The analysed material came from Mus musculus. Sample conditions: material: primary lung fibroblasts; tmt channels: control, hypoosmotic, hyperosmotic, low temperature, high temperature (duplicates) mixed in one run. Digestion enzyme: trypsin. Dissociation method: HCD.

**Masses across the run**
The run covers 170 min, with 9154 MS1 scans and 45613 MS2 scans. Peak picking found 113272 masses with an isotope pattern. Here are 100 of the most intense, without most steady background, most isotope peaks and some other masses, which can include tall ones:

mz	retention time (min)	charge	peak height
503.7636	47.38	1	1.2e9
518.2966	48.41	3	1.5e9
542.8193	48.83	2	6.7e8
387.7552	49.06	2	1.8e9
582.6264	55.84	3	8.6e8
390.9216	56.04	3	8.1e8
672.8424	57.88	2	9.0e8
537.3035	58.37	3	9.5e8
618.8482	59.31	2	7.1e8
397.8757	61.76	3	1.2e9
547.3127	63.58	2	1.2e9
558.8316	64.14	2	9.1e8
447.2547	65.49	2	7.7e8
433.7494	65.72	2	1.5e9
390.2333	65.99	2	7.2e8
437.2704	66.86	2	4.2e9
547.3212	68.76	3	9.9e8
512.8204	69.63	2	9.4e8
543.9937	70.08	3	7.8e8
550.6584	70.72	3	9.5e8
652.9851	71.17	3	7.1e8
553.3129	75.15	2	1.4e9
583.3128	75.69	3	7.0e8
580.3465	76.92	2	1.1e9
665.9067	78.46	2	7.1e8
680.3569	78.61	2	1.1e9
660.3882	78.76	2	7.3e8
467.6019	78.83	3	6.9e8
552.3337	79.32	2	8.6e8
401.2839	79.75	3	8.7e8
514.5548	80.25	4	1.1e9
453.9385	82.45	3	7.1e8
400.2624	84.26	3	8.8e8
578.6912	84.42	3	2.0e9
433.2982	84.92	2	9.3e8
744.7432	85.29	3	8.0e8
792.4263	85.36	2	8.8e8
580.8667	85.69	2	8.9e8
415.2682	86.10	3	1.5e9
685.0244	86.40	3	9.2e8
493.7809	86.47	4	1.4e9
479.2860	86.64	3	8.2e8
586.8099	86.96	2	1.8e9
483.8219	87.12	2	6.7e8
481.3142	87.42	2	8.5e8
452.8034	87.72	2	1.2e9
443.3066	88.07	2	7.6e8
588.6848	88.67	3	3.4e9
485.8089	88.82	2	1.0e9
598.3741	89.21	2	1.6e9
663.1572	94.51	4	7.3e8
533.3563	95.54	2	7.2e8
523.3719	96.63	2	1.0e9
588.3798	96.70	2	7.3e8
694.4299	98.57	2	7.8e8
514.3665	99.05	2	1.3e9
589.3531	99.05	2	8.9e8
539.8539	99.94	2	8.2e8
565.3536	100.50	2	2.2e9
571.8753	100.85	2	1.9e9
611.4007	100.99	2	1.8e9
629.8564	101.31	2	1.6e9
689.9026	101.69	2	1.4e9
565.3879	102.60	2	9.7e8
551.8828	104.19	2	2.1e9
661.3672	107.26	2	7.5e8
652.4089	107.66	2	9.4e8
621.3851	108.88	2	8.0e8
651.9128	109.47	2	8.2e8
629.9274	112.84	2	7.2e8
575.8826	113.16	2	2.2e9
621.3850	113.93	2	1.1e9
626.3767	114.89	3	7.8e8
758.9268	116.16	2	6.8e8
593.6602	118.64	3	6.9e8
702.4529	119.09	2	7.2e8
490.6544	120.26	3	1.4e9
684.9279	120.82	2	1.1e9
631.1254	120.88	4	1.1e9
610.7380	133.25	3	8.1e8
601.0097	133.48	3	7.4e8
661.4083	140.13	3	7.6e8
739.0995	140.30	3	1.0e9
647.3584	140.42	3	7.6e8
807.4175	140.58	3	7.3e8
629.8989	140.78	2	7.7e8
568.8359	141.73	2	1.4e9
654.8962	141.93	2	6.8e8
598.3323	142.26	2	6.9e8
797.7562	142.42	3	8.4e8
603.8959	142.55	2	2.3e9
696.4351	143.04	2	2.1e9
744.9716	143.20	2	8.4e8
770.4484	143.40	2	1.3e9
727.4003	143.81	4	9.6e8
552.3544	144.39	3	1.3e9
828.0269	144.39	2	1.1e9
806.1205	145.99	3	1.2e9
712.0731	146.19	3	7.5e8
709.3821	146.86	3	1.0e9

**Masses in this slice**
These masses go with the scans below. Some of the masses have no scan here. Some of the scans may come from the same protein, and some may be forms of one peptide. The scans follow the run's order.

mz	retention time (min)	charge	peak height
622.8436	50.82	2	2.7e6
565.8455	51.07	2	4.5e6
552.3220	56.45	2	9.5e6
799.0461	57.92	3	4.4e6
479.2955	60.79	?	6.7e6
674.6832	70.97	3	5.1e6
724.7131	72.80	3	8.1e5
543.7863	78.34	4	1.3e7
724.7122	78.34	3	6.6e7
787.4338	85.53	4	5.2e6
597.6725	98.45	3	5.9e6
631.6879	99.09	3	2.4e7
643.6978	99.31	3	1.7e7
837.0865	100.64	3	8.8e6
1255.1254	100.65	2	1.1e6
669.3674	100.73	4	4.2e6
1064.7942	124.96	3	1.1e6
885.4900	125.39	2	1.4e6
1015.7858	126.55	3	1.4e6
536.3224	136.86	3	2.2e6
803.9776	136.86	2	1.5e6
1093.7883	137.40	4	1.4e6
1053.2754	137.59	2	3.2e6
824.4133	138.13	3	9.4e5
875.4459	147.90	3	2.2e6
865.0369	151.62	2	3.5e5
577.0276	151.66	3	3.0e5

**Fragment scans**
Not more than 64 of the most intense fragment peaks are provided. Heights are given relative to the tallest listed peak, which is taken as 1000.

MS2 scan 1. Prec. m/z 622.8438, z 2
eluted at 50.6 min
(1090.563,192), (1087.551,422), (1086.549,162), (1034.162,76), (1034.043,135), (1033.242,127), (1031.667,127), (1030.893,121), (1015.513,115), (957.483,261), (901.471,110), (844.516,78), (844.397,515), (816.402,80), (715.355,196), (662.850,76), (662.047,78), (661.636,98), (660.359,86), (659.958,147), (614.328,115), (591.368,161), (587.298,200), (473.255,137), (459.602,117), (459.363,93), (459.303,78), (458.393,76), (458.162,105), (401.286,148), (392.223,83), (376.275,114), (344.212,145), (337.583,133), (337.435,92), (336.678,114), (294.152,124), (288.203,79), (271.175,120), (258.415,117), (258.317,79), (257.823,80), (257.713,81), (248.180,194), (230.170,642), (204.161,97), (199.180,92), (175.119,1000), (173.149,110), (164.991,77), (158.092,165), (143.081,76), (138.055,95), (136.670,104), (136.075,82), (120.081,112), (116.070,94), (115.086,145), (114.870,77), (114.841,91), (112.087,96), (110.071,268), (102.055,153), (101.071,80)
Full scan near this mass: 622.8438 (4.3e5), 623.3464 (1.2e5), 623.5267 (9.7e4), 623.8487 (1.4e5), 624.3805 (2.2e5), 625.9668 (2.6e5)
Best match: [TMT6plex]-NENQELIR 99%
Protein: Lysosomal-trafficking regulator (Lyst, P97412)
What each peak is: y1 (175.12), y2 (288.20), y3 (401.29), y7 (901.47), b1 (344.21), b2 (473.26), b3 (587.30), b4 (715.36), b5 (844.40), b6 (957.48), y1-NH3 (158.09), y2-NH3 (271.18), a5 (816.40), precursor-NH3 2+ (614.33), Q immonium (101.07), E immonium (102.06), R-NH3 immonium (112.09), tag ion (230.17)

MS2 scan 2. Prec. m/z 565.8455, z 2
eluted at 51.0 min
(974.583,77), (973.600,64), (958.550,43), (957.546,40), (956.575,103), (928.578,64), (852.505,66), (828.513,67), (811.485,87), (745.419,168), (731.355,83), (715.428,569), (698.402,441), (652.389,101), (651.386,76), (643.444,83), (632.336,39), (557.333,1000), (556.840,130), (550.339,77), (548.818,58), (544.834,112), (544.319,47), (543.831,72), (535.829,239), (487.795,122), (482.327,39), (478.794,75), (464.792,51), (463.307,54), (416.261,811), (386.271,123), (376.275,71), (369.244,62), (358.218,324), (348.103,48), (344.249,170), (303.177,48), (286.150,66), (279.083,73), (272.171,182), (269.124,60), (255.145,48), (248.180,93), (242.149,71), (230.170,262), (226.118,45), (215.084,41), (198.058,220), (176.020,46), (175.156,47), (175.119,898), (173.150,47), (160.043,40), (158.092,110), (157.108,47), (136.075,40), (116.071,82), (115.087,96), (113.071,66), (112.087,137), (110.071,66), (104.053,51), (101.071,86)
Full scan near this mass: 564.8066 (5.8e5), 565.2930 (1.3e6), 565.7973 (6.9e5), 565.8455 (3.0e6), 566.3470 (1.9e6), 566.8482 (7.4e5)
Best match: [TMT6plex]-RLTDLQR 95%
Protein: Filamin-C (Flnc, Q8VHX6)
What each peak is: y1 (175.12), y2 (303.18), y3 (416.26), y5 (632.34), y6 (745.42), b1 (386.27), b4 (715.43), b4 2+ (358.22), b5 (828.51), b6 (956.58), b6 2+ (478.79), y1-H2O (157.11), y1-NH3 (158.09), y2-NH3 (286.15), b2-NH3 (482.33), b4-NH3 (698.40), b5-NH3 (811.49), a6 (928.58), precursor-H2O 2+ (556.84), precursor-NH3 2+ (557.33), internal LQ (242.15), Q immonium (101.07), R-NH3 immonium (112.09), tag ion (230.17)

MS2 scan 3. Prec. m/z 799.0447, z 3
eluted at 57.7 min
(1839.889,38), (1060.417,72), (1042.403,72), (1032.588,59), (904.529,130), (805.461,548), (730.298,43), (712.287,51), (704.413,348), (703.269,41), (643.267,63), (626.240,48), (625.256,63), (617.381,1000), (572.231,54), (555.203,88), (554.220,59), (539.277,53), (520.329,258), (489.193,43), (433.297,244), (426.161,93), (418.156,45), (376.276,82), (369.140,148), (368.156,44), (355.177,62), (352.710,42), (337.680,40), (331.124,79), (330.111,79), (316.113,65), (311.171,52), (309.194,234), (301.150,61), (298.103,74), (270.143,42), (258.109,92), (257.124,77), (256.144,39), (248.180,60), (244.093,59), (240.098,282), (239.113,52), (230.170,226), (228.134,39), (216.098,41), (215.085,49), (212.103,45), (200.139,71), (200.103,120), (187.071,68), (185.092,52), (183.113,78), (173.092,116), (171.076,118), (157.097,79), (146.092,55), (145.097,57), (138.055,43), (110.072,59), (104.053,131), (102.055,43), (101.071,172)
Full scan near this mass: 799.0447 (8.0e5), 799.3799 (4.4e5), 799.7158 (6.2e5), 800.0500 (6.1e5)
Best match: QQEGEASSQDMTAQVTSPSGK[TMT6plex] 99%
Protein: Filamin-C (Flnc, Q8VHX6)
What each peak is: y1 (376.28), y2 (433.30), y3 (520.33), y4 (617.38), y4 2+ (309.19), y5 (704.41), y5 2+ (352.71), y6 (805.46), y7 (904.53), y8 (1032.59), b2 (257.12), b5 (572.23), b6 (643.27), b7 (730.30), b10 (1060.42), b2-H2O (239.11), b2-NH3 (240.10), b3-H2O (368.16), b3-NH3 (369.14), b4-NH3 (426.16), b5-H2O (554.22), b5-NH3 (555.20), b6-H2O (625.26), b6-NH3 (626.24), b7-H2O (712.29), b10-H2O (1042.40), a1 (101.07), internal TA-CO (145.10), internal SP-CO (157.10), internal TA (173.09), internal SP (185.09), internal EG (187.07), internal AQ (200.10), internal QV-CO (200.14), internal SQ (216.10), internal QV (228.13), internal QD (244.09), internal QE (258.11), internal EGE-H2O (298.10), internal TAQ (301.15), internal EGE (316.11), internal SQD (331.12), internal SSQD (418.16), E immonium (102.06), M immonium (104.05), tag ion (230.17)

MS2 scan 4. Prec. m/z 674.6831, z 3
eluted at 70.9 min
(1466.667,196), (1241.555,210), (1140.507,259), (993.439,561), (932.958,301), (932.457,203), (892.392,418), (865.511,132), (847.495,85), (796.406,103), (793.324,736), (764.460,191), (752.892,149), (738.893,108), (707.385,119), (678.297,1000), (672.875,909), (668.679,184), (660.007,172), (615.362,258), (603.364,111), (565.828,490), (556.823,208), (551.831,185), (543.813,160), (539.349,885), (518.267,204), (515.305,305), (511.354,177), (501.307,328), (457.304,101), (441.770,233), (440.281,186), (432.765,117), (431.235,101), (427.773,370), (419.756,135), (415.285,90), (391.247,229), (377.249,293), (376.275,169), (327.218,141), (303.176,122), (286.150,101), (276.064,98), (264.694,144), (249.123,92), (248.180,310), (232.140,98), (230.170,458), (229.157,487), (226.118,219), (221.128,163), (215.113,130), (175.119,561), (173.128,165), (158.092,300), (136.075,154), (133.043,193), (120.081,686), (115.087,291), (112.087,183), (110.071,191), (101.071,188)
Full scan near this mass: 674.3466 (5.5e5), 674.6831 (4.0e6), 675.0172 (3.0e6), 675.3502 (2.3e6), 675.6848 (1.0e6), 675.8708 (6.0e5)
Best match: [TMT6plex]-ARVPQTFTVDC[Carbamidomethyl]SQAGR 99%
Protein: Filamin-C (Flnc, Q8VHX6)
What each peak is: y1 (175.12), y2 (232.14), y3 (303.18), y4 (431.24), y5 (518.27), y6 (678.30), y7 (793.32), y8 (892.39), y9 (993.44), y10 (1140.51), y11 (1241.56), y13 (1466.67), b2 (457.30), b2 2+ (229.16), b4 2+ (327.22), b5 2+ (391.25), b6 2+ (441.77), b7 2+ (515.31), b8 2+ (565.83), b9 2+ (615.36), b10 2+ (672.88), b11 2+ (752.89), b12 2+ (796.41), y1-NH3 (158.09), y2-NH3 (215.11), y3-NH3 (286.15), b2-NH3 (440.28), b3-NH3 (539.35), b5-NH3 (764.46), b6-NH3 (865.51), b6-H2O 2+ (432.77), b8-H2O 2+ (556.82), precursor-H2O 3+ (668.68), internal TF-CO (221.13), internal PQ (226.12), internal TF (249.12), internal DC[Carbamidomethyl] (276.06), Q immonium (101.07), R-NH3 immonium (112.09), F immonium (120.08), C(cam) immonium (133.04), tag ion (230.17)

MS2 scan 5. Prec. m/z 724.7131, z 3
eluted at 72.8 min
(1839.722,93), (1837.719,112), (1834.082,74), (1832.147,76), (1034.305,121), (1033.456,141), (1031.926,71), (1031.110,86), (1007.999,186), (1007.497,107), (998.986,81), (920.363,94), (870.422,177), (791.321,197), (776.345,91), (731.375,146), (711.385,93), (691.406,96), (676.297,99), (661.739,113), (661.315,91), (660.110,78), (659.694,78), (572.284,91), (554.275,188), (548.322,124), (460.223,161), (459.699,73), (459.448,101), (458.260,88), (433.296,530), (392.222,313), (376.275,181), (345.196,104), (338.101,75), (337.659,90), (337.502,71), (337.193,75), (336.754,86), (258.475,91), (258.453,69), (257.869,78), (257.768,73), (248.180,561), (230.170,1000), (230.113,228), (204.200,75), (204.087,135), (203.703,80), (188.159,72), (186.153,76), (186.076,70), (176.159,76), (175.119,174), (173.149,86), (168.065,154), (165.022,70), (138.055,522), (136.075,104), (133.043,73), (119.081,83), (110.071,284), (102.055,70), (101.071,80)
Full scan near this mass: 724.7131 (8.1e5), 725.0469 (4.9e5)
Best match: [TMT6plex]-DDTDDEIAK[TMT6plex]YDGK[TMT6plex] 99%
Protein: Calnexin (Canx, P35564)
What each peak is: y1 (376.28), y2 (433.30), y3 (548.32), y4 (711.39), y8 2+ (691.41), b1 (345.20), b2 (460.22), b4 (676.30), b5 (791.32), b6 (920.36), b7 (1033.46), b9 2+ (731.38), b11 2+ (870.42), E immonium (102.06), Y immonium (136.08), tag ion (230.17)

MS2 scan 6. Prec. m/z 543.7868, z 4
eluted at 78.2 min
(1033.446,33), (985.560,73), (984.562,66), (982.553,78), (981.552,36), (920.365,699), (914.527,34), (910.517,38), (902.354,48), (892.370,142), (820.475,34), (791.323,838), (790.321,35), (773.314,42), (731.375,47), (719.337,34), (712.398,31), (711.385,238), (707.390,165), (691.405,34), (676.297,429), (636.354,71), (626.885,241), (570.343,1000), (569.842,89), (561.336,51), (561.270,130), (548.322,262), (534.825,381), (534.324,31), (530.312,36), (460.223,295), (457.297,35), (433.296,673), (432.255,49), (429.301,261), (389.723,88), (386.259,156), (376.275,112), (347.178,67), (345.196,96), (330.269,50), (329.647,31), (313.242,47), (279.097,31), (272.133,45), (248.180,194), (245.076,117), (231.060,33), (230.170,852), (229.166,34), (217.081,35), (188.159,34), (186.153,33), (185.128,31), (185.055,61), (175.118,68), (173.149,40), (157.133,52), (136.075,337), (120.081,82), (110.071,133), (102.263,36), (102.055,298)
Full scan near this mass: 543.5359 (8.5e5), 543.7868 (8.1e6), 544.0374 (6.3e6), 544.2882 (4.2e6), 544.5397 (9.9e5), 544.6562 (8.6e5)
Same neutral mass as scan 5, in a different charge state, but 5 min later. Shared peaks include scan 5's b6, b7, b9 2+, y1, y2, y3, y4 and y8 2+.
Best match: [TMT6plex]-DDTDDEIAK[TMT6plex]YDGK[TMT6plex] 99%
Protein: Calnexin (Canx, P35564)
What each peak is: y1 (376.28), y2 (433.30), y3 (548.32), y4 (711.39), y5 2+ (534.83), y6 2+ (570.34), y7 2+ (626.89), y8 2+ (691.41), b1 (345.20), b2 (460.22), b3 (561.27), b4 (676.30), b5 (791.32), b6 (920.37), b7 (1033.45), b9 2+ (731.38), y3-H2O (530.31), y6-H2O 2+ (561.34), b5-H2O (773.31), b6-H2O (902.35), a6 (892.37), internal IA-CO (157.13), internal IA (185.13), internal DT (217.08), internal DD (231.06), internal DE (245.08), internal YD (279.10), internal AK[TMT6plex] (429.30), internal K[TMT6plex]YD (636.35), internal AK[TMT6plex]YD (707.39), E immonium (102.06), Y immonium (136.08), tag ion (230.17)

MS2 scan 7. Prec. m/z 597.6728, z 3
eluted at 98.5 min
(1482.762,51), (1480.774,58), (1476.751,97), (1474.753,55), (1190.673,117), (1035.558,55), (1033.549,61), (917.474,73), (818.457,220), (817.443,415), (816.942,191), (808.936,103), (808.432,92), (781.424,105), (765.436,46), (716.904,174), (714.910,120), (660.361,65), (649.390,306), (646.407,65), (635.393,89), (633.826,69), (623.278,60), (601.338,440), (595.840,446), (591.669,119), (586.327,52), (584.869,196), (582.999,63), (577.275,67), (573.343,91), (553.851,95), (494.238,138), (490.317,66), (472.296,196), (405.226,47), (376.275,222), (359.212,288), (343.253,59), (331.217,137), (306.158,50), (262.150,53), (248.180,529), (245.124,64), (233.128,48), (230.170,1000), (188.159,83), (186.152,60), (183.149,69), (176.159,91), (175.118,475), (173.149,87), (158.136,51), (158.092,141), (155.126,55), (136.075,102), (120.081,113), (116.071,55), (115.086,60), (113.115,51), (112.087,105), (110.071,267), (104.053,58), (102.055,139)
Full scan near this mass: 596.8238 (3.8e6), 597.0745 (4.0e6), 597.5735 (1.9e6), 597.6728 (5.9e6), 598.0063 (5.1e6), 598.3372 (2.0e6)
Best match: [TMT6plex]-ELEPLK[TMT6plex]EMTSR 99%
Protein: MOB kinase activator 3A (Mob3a, Q8BSU7)
What each peak is: y1 (175.12), y2 (262.15), y4 (494.24), y5 (623.28), y8 (1190.67), y8 2+ (595.84), y9 2+ (660.36), y10 2+ (716.90), b1 (359.21), b2 (472.30), b3 (601.34), b6 2+ (584.87), b7 2+ (649.39), b8 2+ (714.91), b9 2+ (765.44), y1-NH3 (158.09), y2-NH3 (245.12), a1 (331.22), a3 (573.34), precursor-H2O 3+ (591.67), E immonium (102.06), M immonium (104.05), R-NH3 immonium (112.09), tag ion (230.17)

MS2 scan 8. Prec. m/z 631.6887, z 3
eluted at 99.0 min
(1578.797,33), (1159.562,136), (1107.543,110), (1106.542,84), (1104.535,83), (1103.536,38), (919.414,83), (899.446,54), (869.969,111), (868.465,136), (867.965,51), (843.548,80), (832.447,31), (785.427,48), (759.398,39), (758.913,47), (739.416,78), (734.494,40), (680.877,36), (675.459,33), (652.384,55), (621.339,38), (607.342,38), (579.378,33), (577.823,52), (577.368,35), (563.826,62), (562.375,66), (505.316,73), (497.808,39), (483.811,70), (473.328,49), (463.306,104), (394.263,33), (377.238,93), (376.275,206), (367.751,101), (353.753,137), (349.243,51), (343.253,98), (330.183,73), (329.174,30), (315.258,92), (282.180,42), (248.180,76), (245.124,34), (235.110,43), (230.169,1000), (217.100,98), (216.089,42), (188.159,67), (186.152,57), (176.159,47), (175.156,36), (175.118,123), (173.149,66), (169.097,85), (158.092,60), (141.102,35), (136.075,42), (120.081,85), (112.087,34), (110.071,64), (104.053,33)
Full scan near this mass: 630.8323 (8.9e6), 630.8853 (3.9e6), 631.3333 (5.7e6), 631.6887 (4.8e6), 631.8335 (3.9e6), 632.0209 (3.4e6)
Best match: [TMT6plex]-FK[TMT6plex]PYC[Carbamidomethyl]SFEK[TMT6plex] 99%
Protein: E3 ubiquitin-protein ligase UBR4 (Ubr4, A2AN08)
What each peak is: y1 (376.28), y2 (505.32), y3 (652.38), y4 (739.42), y5 (899.45), y7 (1159.56), y8 2+ (758.91), b1 (377.24), b2 (734.49), b2 2+ (367.75), b4 2+ (497.81), b5 2+ (577.82), b6 2+ (621.34), b8 2+ (759.40), a1 (349.24), F immonium (120.08), Y immonium (136.08), tag ion (230.17)

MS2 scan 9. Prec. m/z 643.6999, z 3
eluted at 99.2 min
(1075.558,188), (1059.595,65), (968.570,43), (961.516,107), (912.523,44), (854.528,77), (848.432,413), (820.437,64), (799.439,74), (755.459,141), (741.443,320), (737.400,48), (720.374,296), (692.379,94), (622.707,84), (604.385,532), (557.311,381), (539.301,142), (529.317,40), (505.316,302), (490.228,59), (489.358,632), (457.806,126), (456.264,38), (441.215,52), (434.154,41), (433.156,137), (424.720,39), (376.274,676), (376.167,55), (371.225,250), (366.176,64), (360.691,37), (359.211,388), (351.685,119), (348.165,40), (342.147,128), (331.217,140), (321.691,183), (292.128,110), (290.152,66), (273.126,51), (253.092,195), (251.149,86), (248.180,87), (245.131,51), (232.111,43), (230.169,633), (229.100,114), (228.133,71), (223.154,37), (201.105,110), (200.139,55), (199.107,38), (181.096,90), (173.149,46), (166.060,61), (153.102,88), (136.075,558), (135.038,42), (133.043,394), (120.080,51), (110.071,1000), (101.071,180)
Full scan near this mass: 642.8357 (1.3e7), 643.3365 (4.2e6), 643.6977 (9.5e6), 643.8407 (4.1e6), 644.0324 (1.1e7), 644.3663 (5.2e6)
Best match: [TMT6plex]-EPTYQLNIHDIK[TMT6plex] 99%
Protein: E3 ubiquitin-protein ligase UBR4 (Ubr4, A2AN08)
What each peak is: y1 (376.27), y2 (489.36), y3 (604.39), y4 (741.44), y4 2+ (371.23), y5 (854.53), y6 (968.57), b1 (359.21), b2 (456.26), b3 (557.31), b4 (720.37), b5 (848.43), b6 (961.52), b7 (1075.56), b3-H2O (539.30), a1 (331.22), a3 (529.32), a4 (692.38), a5 (820.44), internal PT-H2O (181.10), internal PT (199.11), internal LN-CO (200.14), internal IH-CO (223.15), internal LN (228.13), internal IH (251.15), internal HD (253.09), internal YQ (292.13), internal IHD (366.18), internal PTYQ (490.23), Q immonium (101.07), H immonium (110.07), Y immonium (136.08), tag ion (230.17)

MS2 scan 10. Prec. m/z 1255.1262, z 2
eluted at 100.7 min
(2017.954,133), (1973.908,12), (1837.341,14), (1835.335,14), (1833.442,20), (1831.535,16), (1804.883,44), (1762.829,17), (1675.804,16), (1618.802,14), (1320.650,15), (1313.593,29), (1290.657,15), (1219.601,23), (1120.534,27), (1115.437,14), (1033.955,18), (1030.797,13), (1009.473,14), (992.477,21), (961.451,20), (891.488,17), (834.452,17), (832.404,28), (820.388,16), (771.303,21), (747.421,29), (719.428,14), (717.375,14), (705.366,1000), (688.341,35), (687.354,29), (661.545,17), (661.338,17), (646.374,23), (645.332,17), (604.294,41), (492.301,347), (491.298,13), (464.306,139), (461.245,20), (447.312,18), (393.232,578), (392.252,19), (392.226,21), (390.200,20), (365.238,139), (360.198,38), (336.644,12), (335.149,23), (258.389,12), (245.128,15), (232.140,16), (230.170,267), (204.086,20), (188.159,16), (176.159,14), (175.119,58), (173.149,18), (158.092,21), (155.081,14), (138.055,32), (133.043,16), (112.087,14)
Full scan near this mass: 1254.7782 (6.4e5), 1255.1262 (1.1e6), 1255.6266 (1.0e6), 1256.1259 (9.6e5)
Best match: [TMT6plex]-YVPGTSGPSNTVQTADPFTGAGR 99%
Protein: Phospholipase A-2-activating protein (Plaa, P27612)
What each peak is: y1 (175.12), y2 (232.14), y4 (360.20), y5 (461.25), y7 (705.37), y8 (820.39), y10 (992.48), y11 (1120.53), y12 (1219.60), y13 (1320.65), y17 (1675.80), y18 (1762.83), y21 (2017.95), y21 2+ (1009.47), b1 (393.23), b2 (492.30), b4 (646.37), b5 (747.42), b6 (834.45), b11 (1290.66), b16 (1804.88), y1-NH3 (158.09), y7-H2O (687.35), y7-NH3 (688.34), a1 (365.24), a2 (464.31), a5 (719.43), internal PG (155.08), internal PF (245.13), R-NH3 immonium (112.09), tag ion (230.17)

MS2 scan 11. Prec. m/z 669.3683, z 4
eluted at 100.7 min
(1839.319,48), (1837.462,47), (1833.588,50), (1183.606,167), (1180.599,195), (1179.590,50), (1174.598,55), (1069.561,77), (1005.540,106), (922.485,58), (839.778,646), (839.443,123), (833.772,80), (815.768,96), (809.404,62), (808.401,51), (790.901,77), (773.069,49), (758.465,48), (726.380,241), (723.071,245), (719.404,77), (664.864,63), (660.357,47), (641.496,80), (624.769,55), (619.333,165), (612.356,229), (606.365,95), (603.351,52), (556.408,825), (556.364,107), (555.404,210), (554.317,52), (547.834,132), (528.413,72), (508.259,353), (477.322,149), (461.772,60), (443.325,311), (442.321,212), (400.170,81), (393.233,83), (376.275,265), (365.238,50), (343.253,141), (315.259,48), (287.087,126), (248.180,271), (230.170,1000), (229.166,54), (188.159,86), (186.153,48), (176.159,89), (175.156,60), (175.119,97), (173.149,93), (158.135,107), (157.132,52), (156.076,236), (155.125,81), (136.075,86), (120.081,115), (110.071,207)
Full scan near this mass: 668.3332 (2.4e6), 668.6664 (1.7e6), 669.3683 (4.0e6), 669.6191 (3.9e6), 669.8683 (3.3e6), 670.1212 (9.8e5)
Best match: [TMT6plex]-YDGK[TMT6plex]WEVDEMK[TMT6plex]ETK[TMT6plex] 99%
Protein: Calnexin (Canx, P35564)
What each peak is: y1 (376.28), y2 (477.32), y3 (606.37), y5 2+ (547.83), y6 2+ (612.36), y8 2+ (719.40), y12 3+ (723.07), b1 (393.23), b2 (508.26), b4 2+ (461.77), b6 2+ (619.33), b8 2+ (726.38), b9 2+ (790.90), y6-H2O 2+ (603.35), b7-NH3 2+ (660.36), a1 (365.24), precursor-H2O 4+ (664.86), Y immonium (136.08), tag ion (230.17)

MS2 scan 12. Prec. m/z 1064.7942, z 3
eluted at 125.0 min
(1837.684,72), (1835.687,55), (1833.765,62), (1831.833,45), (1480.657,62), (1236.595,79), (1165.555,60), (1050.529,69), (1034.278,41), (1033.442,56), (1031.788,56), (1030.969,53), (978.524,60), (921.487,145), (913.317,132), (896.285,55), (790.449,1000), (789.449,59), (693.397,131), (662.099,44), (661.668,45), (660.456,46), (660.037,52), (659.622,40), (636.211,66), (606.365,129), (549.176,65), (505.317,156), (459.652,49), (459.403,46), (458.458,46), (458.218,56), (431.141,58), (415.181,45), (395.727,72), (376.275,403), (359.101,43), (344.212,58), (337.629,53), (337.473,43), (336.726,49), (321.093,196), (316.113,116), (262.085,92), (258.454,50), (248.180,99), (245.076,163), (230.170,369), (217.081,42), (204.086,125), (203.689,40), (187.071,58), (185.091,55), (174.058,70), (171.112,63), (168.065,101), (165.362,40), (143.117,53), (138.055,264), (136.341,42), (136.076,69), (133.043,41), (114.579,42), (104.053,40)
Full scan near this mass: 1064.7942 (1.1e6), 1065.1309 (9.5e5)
Best match: [Acetyl]-MM[Oxidation]NNSNYSDASGLGLVDEADEMPSTEK[TMT6plex] 80%; or [Acetyl]-M[Oxidation]MNNSNYSDASGLGLVDEADEMPSTEK[TMT6plex] 15%
The fragments leave the site open.
Protein: Filamin-C (Flnc, Q8VHX6)
What each peak is, assuming the first: y1 (376.28), y2 (505.32), y3 (606.37), y4 (693.40), y5 (790.45), y5 2+ (395.73), y6 (921.49), y7 (1050.53), y8 (1165.56), y9 (1236.60), y11 (1480.66), b1 (174.06), b2 (321.09), b4 (549.18), b5 (636.21), b7 (913.32), b7-NH3 (896.29), internal GL-CO (143.12), internal GL (171.11), internal PS (185.09), internal DA (187.07), internal DE-CO (217.08), internal DE (245.08), internal M[Oxidation]N (262.09), internal DEA (316.11), internal VDEA (415.18), internal DEAD (431.14), M immonium (104.05), Y immonium (136.08), tag ion (230.17)

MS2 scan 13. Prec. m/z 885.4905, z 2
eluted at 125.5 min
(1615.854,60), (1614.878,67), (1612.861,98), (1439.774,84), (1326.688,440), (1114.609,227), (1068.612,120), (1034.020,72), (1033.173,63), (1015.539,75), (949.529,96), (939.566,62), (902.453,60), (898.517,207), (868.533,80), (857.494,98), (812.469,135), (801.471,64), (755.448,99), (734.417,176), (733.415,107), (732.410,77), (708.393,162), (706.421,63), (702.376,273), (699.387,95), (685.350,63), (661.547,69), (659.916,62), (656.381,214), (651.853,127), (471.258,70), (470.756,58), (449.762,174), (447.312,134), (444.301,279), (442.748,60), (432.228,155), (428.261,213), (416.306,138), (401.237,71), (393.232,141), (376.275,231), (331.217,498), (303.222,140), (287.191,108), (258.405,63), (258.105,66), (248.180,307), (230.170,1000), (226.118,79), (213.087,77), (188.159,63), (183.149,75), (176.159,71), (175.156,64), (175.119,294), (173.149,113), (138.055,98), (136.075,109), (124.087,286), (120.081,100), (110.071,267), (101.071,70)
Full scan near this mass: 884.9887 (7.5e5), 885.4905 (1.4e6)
Best match: [TMT6plex]-TLPDVLAEPLSTER 99%
Protein: Cobalamin trafficking protein CblD (Mmadhc, Q99LS1)
What each peak is: y1 (175.12), y6 (702.38), y8 (902.45), y9 (1015.54), y10 (1114.61), y12 (1326.69), y13 (1439.77), b1 (331.22), b2 (444.30), b4 (656.38), b5 (755.45), b6 (868.53), b7 (939.57), b8 (1068.61), y6-NH3 (685.35), a1 (303.22), a2 (416.31), tag ion (230.17)

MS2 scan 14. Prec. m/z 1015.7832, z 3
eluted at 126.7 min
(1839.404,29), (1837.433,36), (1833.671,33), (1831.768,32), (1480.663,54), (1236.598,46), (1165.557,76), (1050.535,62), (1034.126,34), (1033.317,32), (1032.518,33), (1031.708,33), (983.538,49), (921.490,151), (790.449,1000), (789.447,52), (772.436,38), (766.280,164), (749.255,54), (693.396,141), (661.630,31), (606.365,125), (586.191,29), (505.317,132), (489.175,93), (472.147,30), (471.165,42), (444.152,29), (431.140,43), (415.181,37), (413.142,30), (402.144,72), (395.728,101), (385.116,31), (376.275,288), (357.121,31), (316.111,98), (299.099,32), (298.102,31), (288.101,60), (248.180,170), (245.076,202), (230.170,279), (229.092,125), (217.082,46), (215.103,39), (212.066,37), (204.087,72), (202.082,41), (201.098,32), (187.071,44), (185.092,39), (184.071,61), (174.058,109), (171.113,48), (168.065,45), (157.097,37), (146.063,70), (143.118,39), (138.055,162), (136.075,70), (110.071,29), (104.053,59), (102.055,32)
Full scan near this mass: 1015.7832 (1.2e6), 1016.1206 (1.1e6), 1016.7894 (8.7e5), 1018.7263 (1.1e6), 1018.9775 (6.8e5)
Best match: [Acetyl]-MNNSNYSDASGLGLVDEADEMPSTEK[TMT6plex] 99%
Protein: Filamin-C (Flnc, Q8VHX6)
What each peak is: y1 (376.28), y2 (505.32), y3 (606.37), y4 (693.40), y5 (790.45), y5 2+ (395.73), y6 (921.49), y7 (1050.54), y8 (1165.56), y9 (1236.60), y11 (1480.66), b1 (174.06), b2 (288.10), b3 (402.14), b4 (489.18), b6 (766.28), y5-H2O (772.44), y7-H2O (1032.52), b3-NH3 (385.12), b4-H2O (471.17), b4-NH3 (472.15), b5-NH3 (586.19), b6-NH3 (749.26), a1 (146.06), internal GL-CO (143.12), internal PS-CO (157.10), internal GL (171.11), internal NS-H2O (184.07), internal PS (185.09), internal DA (187.07), internal NN-CO (201.10), internal NS (202.08), internal VD (215.10), internal DE-CO (217.08), internal NN (229.09), internal DE (245.08), internal DEA-H2O (298.10), internal DEA (316.11), internal VDEA (415.18), internal DEAD (431.14), E immonium (102.06), M immonium (104.05), Y immonium (136.08), tag ion (230.17)

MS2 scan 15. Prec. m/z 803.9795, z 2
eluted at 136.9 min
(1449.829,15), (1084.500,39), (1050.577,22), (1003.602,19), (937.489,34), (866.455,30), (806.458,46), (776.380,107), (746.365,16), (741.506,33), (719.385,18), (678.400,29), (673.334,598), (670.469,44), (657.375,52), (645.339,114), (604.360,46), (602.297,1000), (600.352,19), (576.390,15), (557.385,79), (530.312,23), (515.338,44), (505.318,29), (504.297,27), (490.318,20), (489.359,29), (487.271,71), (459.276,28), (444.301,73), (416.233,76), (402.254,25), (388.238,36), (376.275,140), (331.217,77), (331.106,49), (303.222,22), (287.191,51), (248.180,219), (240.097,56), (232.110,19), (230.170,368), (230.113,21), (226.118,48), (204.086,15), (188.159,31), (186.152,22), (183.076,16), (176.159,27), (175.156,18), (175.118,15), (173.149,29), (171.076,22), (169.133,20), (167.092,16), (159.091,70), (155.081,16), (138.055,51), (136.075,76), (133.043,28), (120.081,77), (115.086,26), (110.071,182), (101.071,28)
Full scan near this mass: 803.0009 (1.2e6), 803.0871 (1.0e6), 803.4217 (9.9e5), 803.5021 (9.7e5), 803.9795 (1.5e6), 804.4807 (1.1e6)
Best match: [TMT6plex]-TLLLAFDNNK[TMT6plex] 99%
Protein: Lysosomal-trafficking regulator (Lyst, P97412)
What each peak is: y1 (376.28), y2 (490.32), y3 (604.36), y4 (719.39), y5 (866.46), y6 (937.49), y7 (1050.58), b1 (331.22), b2 (444.30), b3 (557.39), b4 (670.47), b5 (741.51), b7 (1003.60), a1 (303.22), F immonium (120.08), tag ion (230.17)

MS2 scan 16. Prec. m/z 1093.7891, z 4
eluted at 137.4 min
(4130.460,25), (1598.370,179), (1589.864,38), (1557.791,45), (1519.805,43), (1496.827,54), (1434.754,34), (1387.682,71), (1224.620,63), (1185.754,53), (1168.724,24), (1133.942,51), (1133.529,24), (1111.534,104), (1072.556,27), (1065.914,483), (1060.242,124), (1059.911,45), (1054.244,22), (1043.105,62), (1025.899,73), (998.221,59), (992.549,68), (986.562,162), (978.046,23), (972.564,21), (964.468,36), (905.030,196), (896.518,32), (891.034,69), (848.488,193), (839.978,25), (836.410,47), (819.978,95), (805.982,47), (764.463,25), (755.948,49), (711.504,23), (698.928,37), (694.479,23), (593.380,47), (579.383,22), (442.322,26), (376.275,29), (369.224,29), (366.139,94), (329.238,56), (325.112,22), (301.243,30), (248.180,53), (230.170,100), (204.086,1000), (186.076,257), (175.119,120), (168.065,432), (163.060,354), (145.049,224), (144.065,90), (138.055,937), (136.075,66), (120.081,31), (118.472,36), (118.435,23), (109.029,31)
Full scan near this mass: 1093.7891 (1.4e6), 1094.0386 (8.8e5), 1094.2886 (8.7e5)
Best match: [TMT6plex]-VILRPYLTPNNQGLYIFQGN[Glycan:HexNAc2Hex6]STVR via the M+1 peak 90%
Protein: Aminopeptidase N (Anpep, P97449)
What each peak is: y1 (175.12), b1 (329.24), b2 (442.32), b4 (711.50), b8 (1185.75), b8 2+ (593.38), b10 2+ (698.93), b11 2+ (755.95), b12 2+ (819.98), b13 2+ (848.49), b14 2+ (905.03), b15 2+ (986.56), b16 2+ (1043.11), b4-NH3 (694.48), b8-NH3 (1168.72), b13-NH3 2+ (839.98), b14-NH3 2+ (896.52), b15-NH3 2+ (978.05), a1 (301.24), oxonium HexNAc fragment (138.06), oxonium HexNAc fragment (144.07), oxonium HexNAc-2H2O (168.07), oxonium HexNAc-H2O (186.08), oxonium HexNAc (204.09), oxonium HexHexNAc (366.14), Y0 3+ (998.22), Y1 3+ (1065.91), Y0 2+ (1496.83), Y1 2+ (1598.37), F immonium (120.08), Y immonium (136.08), tag ion (230.17)

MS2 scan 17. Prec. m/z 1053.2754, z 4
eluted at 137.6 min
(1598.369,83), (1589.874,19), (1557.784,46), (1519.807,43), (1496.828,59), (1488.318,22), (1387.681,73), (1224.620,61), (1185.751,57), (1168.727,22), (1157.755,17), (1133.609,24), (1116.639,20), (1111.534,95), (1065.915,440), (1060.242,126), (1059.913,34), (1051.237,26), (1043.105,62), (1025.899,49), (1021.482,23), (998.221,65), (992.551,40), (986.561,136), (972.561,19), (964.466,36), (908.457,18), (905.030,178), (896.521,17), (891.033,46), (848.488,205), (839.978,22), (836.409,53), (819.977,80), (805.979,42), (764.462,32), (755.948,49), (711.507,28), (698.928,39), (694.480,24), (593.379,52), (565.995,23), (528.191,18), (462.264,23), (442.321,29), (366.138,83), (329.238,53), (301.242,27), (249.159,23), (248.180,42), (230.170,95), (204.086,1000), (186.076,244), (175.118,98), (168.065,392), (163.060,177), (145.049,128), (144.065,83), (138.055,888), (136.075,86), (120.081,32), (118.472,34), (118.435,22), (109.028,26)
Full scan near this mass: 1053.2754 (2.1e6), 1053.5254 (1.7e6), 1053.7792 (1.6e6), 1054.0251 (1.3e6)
Best match: [TMT6plex]-VILRPYLTPNNQGLYIFQGN[Glycan:HexNAc2Hex5]STVR via the M+1 peak 90%
Protein: Aminopeptidase N (Anpep, P97449)
What each peak is: y1 (175.12), y4 (462.26), y8 (908.46), b1 (329.24), b2 (442.32), b4 (711.51), b8 (1185.75), b8 2+ (593.38), b10 2+ (698.93), b11 2+ (755.95), b12 2+ (819.98), b13 2+ (848.49), b14 2+ (905.03), b15 2+ (986.56), b16 2+ (1043.11), b17 2+ (1116.64), b4-NH3 (694.48), b8-NH3 (1168.73), b13-NH3 2+ (839.98), b14-NH3 2+ (896.52), a1 (301.24), a8 (1157.76), oxonium HexNAc fragment (138.06), oxonium HexNAc fragment (144.07), oxonium HexNAc-2H2O (168.07), oxonium HexNAc-H2O (186.08), oxonium HexNAc (204.09), oxonium HexHexNAc (366.14), oxonium Hex2HexNAc (528.19), Y0 3+ (998.22), Y1 3+ (1065.92), Y2 3+ (1133.61), Y0 2+ (1496.83), Y1 2+ (1598.37), F immonium (120.08), Y immonium (136.08), tag ion (230.17)

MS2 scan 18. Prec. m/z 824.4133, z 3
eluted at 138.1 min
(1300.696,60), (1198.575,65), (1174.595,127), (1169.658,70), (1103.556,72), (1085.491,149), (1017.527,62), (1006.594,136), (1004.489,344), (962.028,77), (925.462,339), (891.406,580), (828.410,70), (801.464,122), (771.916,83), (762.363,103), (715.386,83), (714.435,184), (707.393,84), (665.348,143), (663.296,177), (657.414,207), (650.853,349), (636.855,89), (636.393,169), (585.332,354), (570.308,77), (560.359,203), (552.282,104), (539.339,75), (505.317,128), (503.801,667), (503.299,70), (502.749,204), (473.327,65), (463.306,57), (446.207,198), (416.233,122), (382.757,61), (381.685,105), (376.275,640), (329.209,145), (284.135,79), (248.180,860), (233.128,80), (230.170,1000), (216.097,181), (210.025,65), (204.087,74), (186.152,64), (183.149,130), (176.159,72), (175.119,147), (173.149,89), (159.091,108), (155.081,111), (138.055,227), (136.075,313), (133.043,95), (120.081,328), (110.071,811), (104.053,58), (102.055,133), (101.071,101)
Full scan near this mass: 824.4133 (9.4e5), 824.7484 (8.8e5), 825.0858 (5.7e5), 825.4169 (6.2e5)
Best match: [TMT6plex]-GC[Carbamidomethyl]TDVELVAVIC[Carbamidomethyl]PYC[Carbamidomethyl]EK[TMT6plex] 99%
Protein: AN1-type zinc finger protein 1 (Zfand1, Q8BFR6)
What each peak is: y1 (376.28), y2 (505.32), y3 (665.35), y4 (828.41), y5 (925.46), y6 (1085.49), y7 (1198.58), b4 (663.30), b5 (762.36), b6 (891.41), b7 (1004.49), b8 (1103.56), b9 (1174.60), E immonium (102.06), C(cam) immonium (133.04), Y immonium (136.08), tag ion (230.17)

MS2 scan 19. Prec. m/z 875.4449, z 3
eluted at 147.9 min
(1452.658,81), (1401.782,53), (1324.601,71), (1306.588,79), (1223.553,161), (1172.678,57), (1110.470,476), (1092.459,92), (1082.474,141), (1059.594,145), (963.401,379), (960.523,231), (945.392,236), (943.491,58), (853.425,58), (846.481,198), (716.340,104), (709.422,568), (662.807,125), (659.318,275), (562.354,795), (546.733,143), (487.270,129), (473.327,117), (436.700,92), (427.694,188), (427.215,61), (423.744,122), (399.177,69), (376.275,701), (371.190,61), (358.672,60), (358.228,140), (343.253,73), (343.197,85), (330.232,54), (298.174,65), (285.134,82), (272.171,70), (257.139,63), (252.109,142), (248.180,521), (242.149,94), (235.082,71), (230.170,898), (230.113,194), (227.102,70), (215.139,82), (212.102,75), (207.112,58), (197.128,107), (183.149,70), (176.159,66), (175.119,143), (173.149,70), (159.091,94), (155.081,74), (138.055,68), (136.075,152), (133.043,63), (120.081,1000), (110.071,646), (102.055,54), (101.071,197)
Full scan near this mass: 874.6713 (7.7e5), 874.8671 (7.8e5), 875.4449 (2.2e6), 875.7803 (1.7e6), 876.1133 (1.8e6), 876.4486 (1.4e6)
Best match: [TMT6plex]-QEGDGC[Carbamidomethyl]SFITQLVNHFWK[TMT6plex] 99%
Protein: E3 ubiquitin-protein ligase UBR4 (Ubr4, A2AN08)
What each peak is: y1 (376.28), y2 (562.35), y3 (709.42), y4 (846.48), y4 2+ (423.74), y5 (960.52), y6 (1059.59), y7 (1172.68), y9 (1401.78), b1 (358.23), b2 (487.27), b4 (659.32), b5 (716.34), b7 (963.40), b8 (1110.47), b9 (1223.55), b10 (1324.60), b11 (1452.66), y5-NH3 (943.49), b7-H2O (945.39), b8-H2O (1092.46), b10-H2O (1306.59), a1 (330.23), a8 (1082.47), internal IT-H2O (197.13), internal TQ-H2O (212.10), internal IT (215.14), internal TQ (230.11), internal QL (242.15), internal NH (252.11), internal HF-CO (257.14), internal HF (285.13), internal ITQ (343.20), internal NHF (399.18), Q immonium (101.07), E immonium (102.06), H immonium (110.07), F immonium (120.08), C(cam) immonium (133.04), W immonium (159.09), tag ion (230.17)

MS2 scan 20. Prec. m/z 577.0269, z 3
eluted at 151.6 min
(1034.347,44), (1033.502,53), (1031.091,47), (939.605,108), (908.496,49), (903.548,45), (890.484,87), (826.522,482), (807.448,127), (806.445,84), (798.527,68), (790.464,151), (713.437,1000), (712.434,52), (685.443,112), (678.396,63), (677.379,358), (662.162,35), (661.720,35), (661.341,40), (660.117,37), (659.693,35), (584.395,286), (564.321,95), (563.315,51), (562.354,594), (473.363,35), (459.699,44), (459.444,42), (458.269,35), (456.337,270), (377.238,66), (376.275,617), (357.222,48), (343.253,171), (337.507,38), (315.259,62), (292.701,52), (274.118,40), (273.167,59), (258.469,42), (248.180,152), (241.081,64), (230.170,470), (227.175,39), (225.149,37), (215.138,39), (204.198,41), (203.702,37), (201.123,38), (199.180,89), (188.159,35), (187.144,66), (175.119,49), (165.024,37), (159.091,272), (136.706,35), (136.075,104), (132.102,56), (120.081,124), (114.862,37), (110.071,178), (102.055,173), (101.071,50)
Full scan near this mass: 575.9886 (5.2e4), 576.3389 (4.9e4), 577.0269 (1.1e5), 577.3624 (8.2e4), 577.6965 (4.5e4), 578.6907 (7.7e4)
Best match: [TMT6plex]-LLQELLLDWK[TMT6plex] 99%
Protein: Lysosomal-trafficking regulator (Lyst, P97412)
What each peak is: y1 (376.28), y2 (562.35), y3 (677.38), y4 (790.46), y5 (903.55), b1 (343.25), b2 (456.34), b3 (584.40), b4 (713.44), b5 (826.52), b6 (939.61), y2-NH3 2+ (273.17), a1 (315.26), a4 (685.44), a5 (798.53), internal LL-CO (199.18), internal LL (227.18), Q immonium (101.07), E immonium (102.06), W immonium (159.09), tag ion (230.17)

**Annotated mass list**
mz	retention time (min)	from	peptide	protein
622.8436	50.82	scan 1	[TMT6plex]-NENQELIR	Lyst
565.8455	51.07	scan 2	[TMT6plex]-RLTDLQR	Flnc
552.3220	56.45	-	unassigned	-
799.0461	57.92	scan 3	QQEGEASSQDMTAQVTSPSGK[TMT6plex]	Flnc
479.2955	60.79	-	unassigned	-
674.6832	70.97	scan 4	[TMT6plex]-ARVPQTFTVDC[Carbamidomethyl]SQAGR	Flnc
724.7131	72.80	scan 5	[TMT6plex]-DDTDDEIAK[TMT6plex]YDGK[TMT6plex]	Canx
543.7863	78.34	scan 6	[TMT6plex]-DDTDDEIAK[TMT6plex]YDGK[TMT6plex]	Canx
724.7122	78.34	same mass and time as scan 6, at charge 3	[TMT6plex]-DDTDDEIAK[TMT6plex]YDGK[TMT6plex]	Canx
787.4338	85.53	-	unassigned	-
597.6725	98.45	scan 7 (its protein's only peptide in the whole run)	[TMT6plex]-ELEPLK[TMT6plex]EMTSR	Mob3a (rests on one peptide)
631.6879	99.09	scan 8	[TMT6plex]-FK[TMT6plex]PYC[Carbamidomethyl]SFEK[TMT6plex]	Ubr4
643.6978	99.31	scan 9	[TMT6plex]-EPTYQLNIHDIK[TMT6plex]	Ubr4
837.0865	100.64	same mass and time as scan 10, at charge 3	[TMT6plex]-YVPGTSGPSNTVQTADPFTGAGR	Plaa
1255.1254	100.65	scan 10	[TMT6plex]-YVPGTSGPSNTVQTADPFTGAGR	Plaa
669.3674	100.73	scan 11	[TMT6plex]-YDGK[TMT6plex]WEVDEMK[TMT6plex]ETK[TMT6plex]	Canx
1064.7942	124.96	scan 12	[Acetyl]-MM[Oxidation]NNSNYSDASGLGLVDEADEMPSTEK[TMT6plex] (site uncertain)	Flnc
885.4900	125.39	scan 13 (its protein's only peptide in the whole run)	[TMT6plex]-TLPDVLAEPLSTER	Mmadhc (rests on one peptide)
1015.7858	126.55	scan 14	[Acetyl]-MNNSNYSDASGLGLVDEADEMPSTEK[TMT6plex]	Flnc
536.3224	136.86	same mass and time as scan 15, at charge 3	[TMT6plex]-TLLLAFDNNK[TMT6plex]	Lyst
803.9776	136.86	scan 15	[TMT6plex]-TLLLAFDNNK[TMT6plex]	Lyst
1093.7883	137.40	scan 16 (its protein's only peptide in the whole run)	[TMT6plex]-VILRPYLTPNNQGLYIFQGN[Glycan:HexNAc2Hex6]STVR via the M+1 peak	Anpep (rests on one peptide)
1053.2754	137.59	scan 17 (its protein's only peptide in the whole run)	[TMT6plex]-VILRPYLTPNNQGLYIFQGN[Glycan:HexNAc2Hex5]STVR via the M+1 peak	Anpep (rests on one peptide)
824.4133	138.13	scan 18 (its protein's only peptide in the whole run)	[TMT6plex]-GC[Carbamidomethyl]TDVELVAVIC[Carbamidomethyl]PYC[Carbamidomethyl]EK[TMT6plex]	Zfand1 (rests on one peptide)
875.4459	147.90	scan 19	[TMT6plex]-QEGDGC[Carbamidomethyl]SFITQLVNHFWK[TMT6plex]	Ubr4
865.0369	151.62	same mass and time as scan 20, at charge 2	[TMT6plex]-LLQELLLDWK[TMT6plex]	Lyst
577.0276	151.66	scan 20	[TMT6plex]-LLQELLLDWK[TMT6plex]	Lyst

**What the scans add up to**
- Scans 1, 15 and 20: 3 peptides of Lysosomal-trafficking regulator (Lyst, P97412). These scans cover residues 1018-1025, 1907-1916 and 3083-3092 of its 3788 residues.
- Scans 2, 3, 4, 12 and 14: 5 peptides of Filamin-C (Flnc, Q8VHX6). These scans cover residues 1-27, 57-63, 1460-1475 and 2241-2261 of its 2726 residues.
- Scans 5, 6 and 11: 2 peptides of Calnexin (Canx, P35564). These scans cover residues 92-114 of its 591 residues.
- Scans 8, 9 and 19: 3 peptides of E3 ubiquitin-protein ligase UBR4 (Ubr4, A2AN08). These scans cover residues 2611-2628, 4635-4643 and 4948-4959 of its 5180 residues.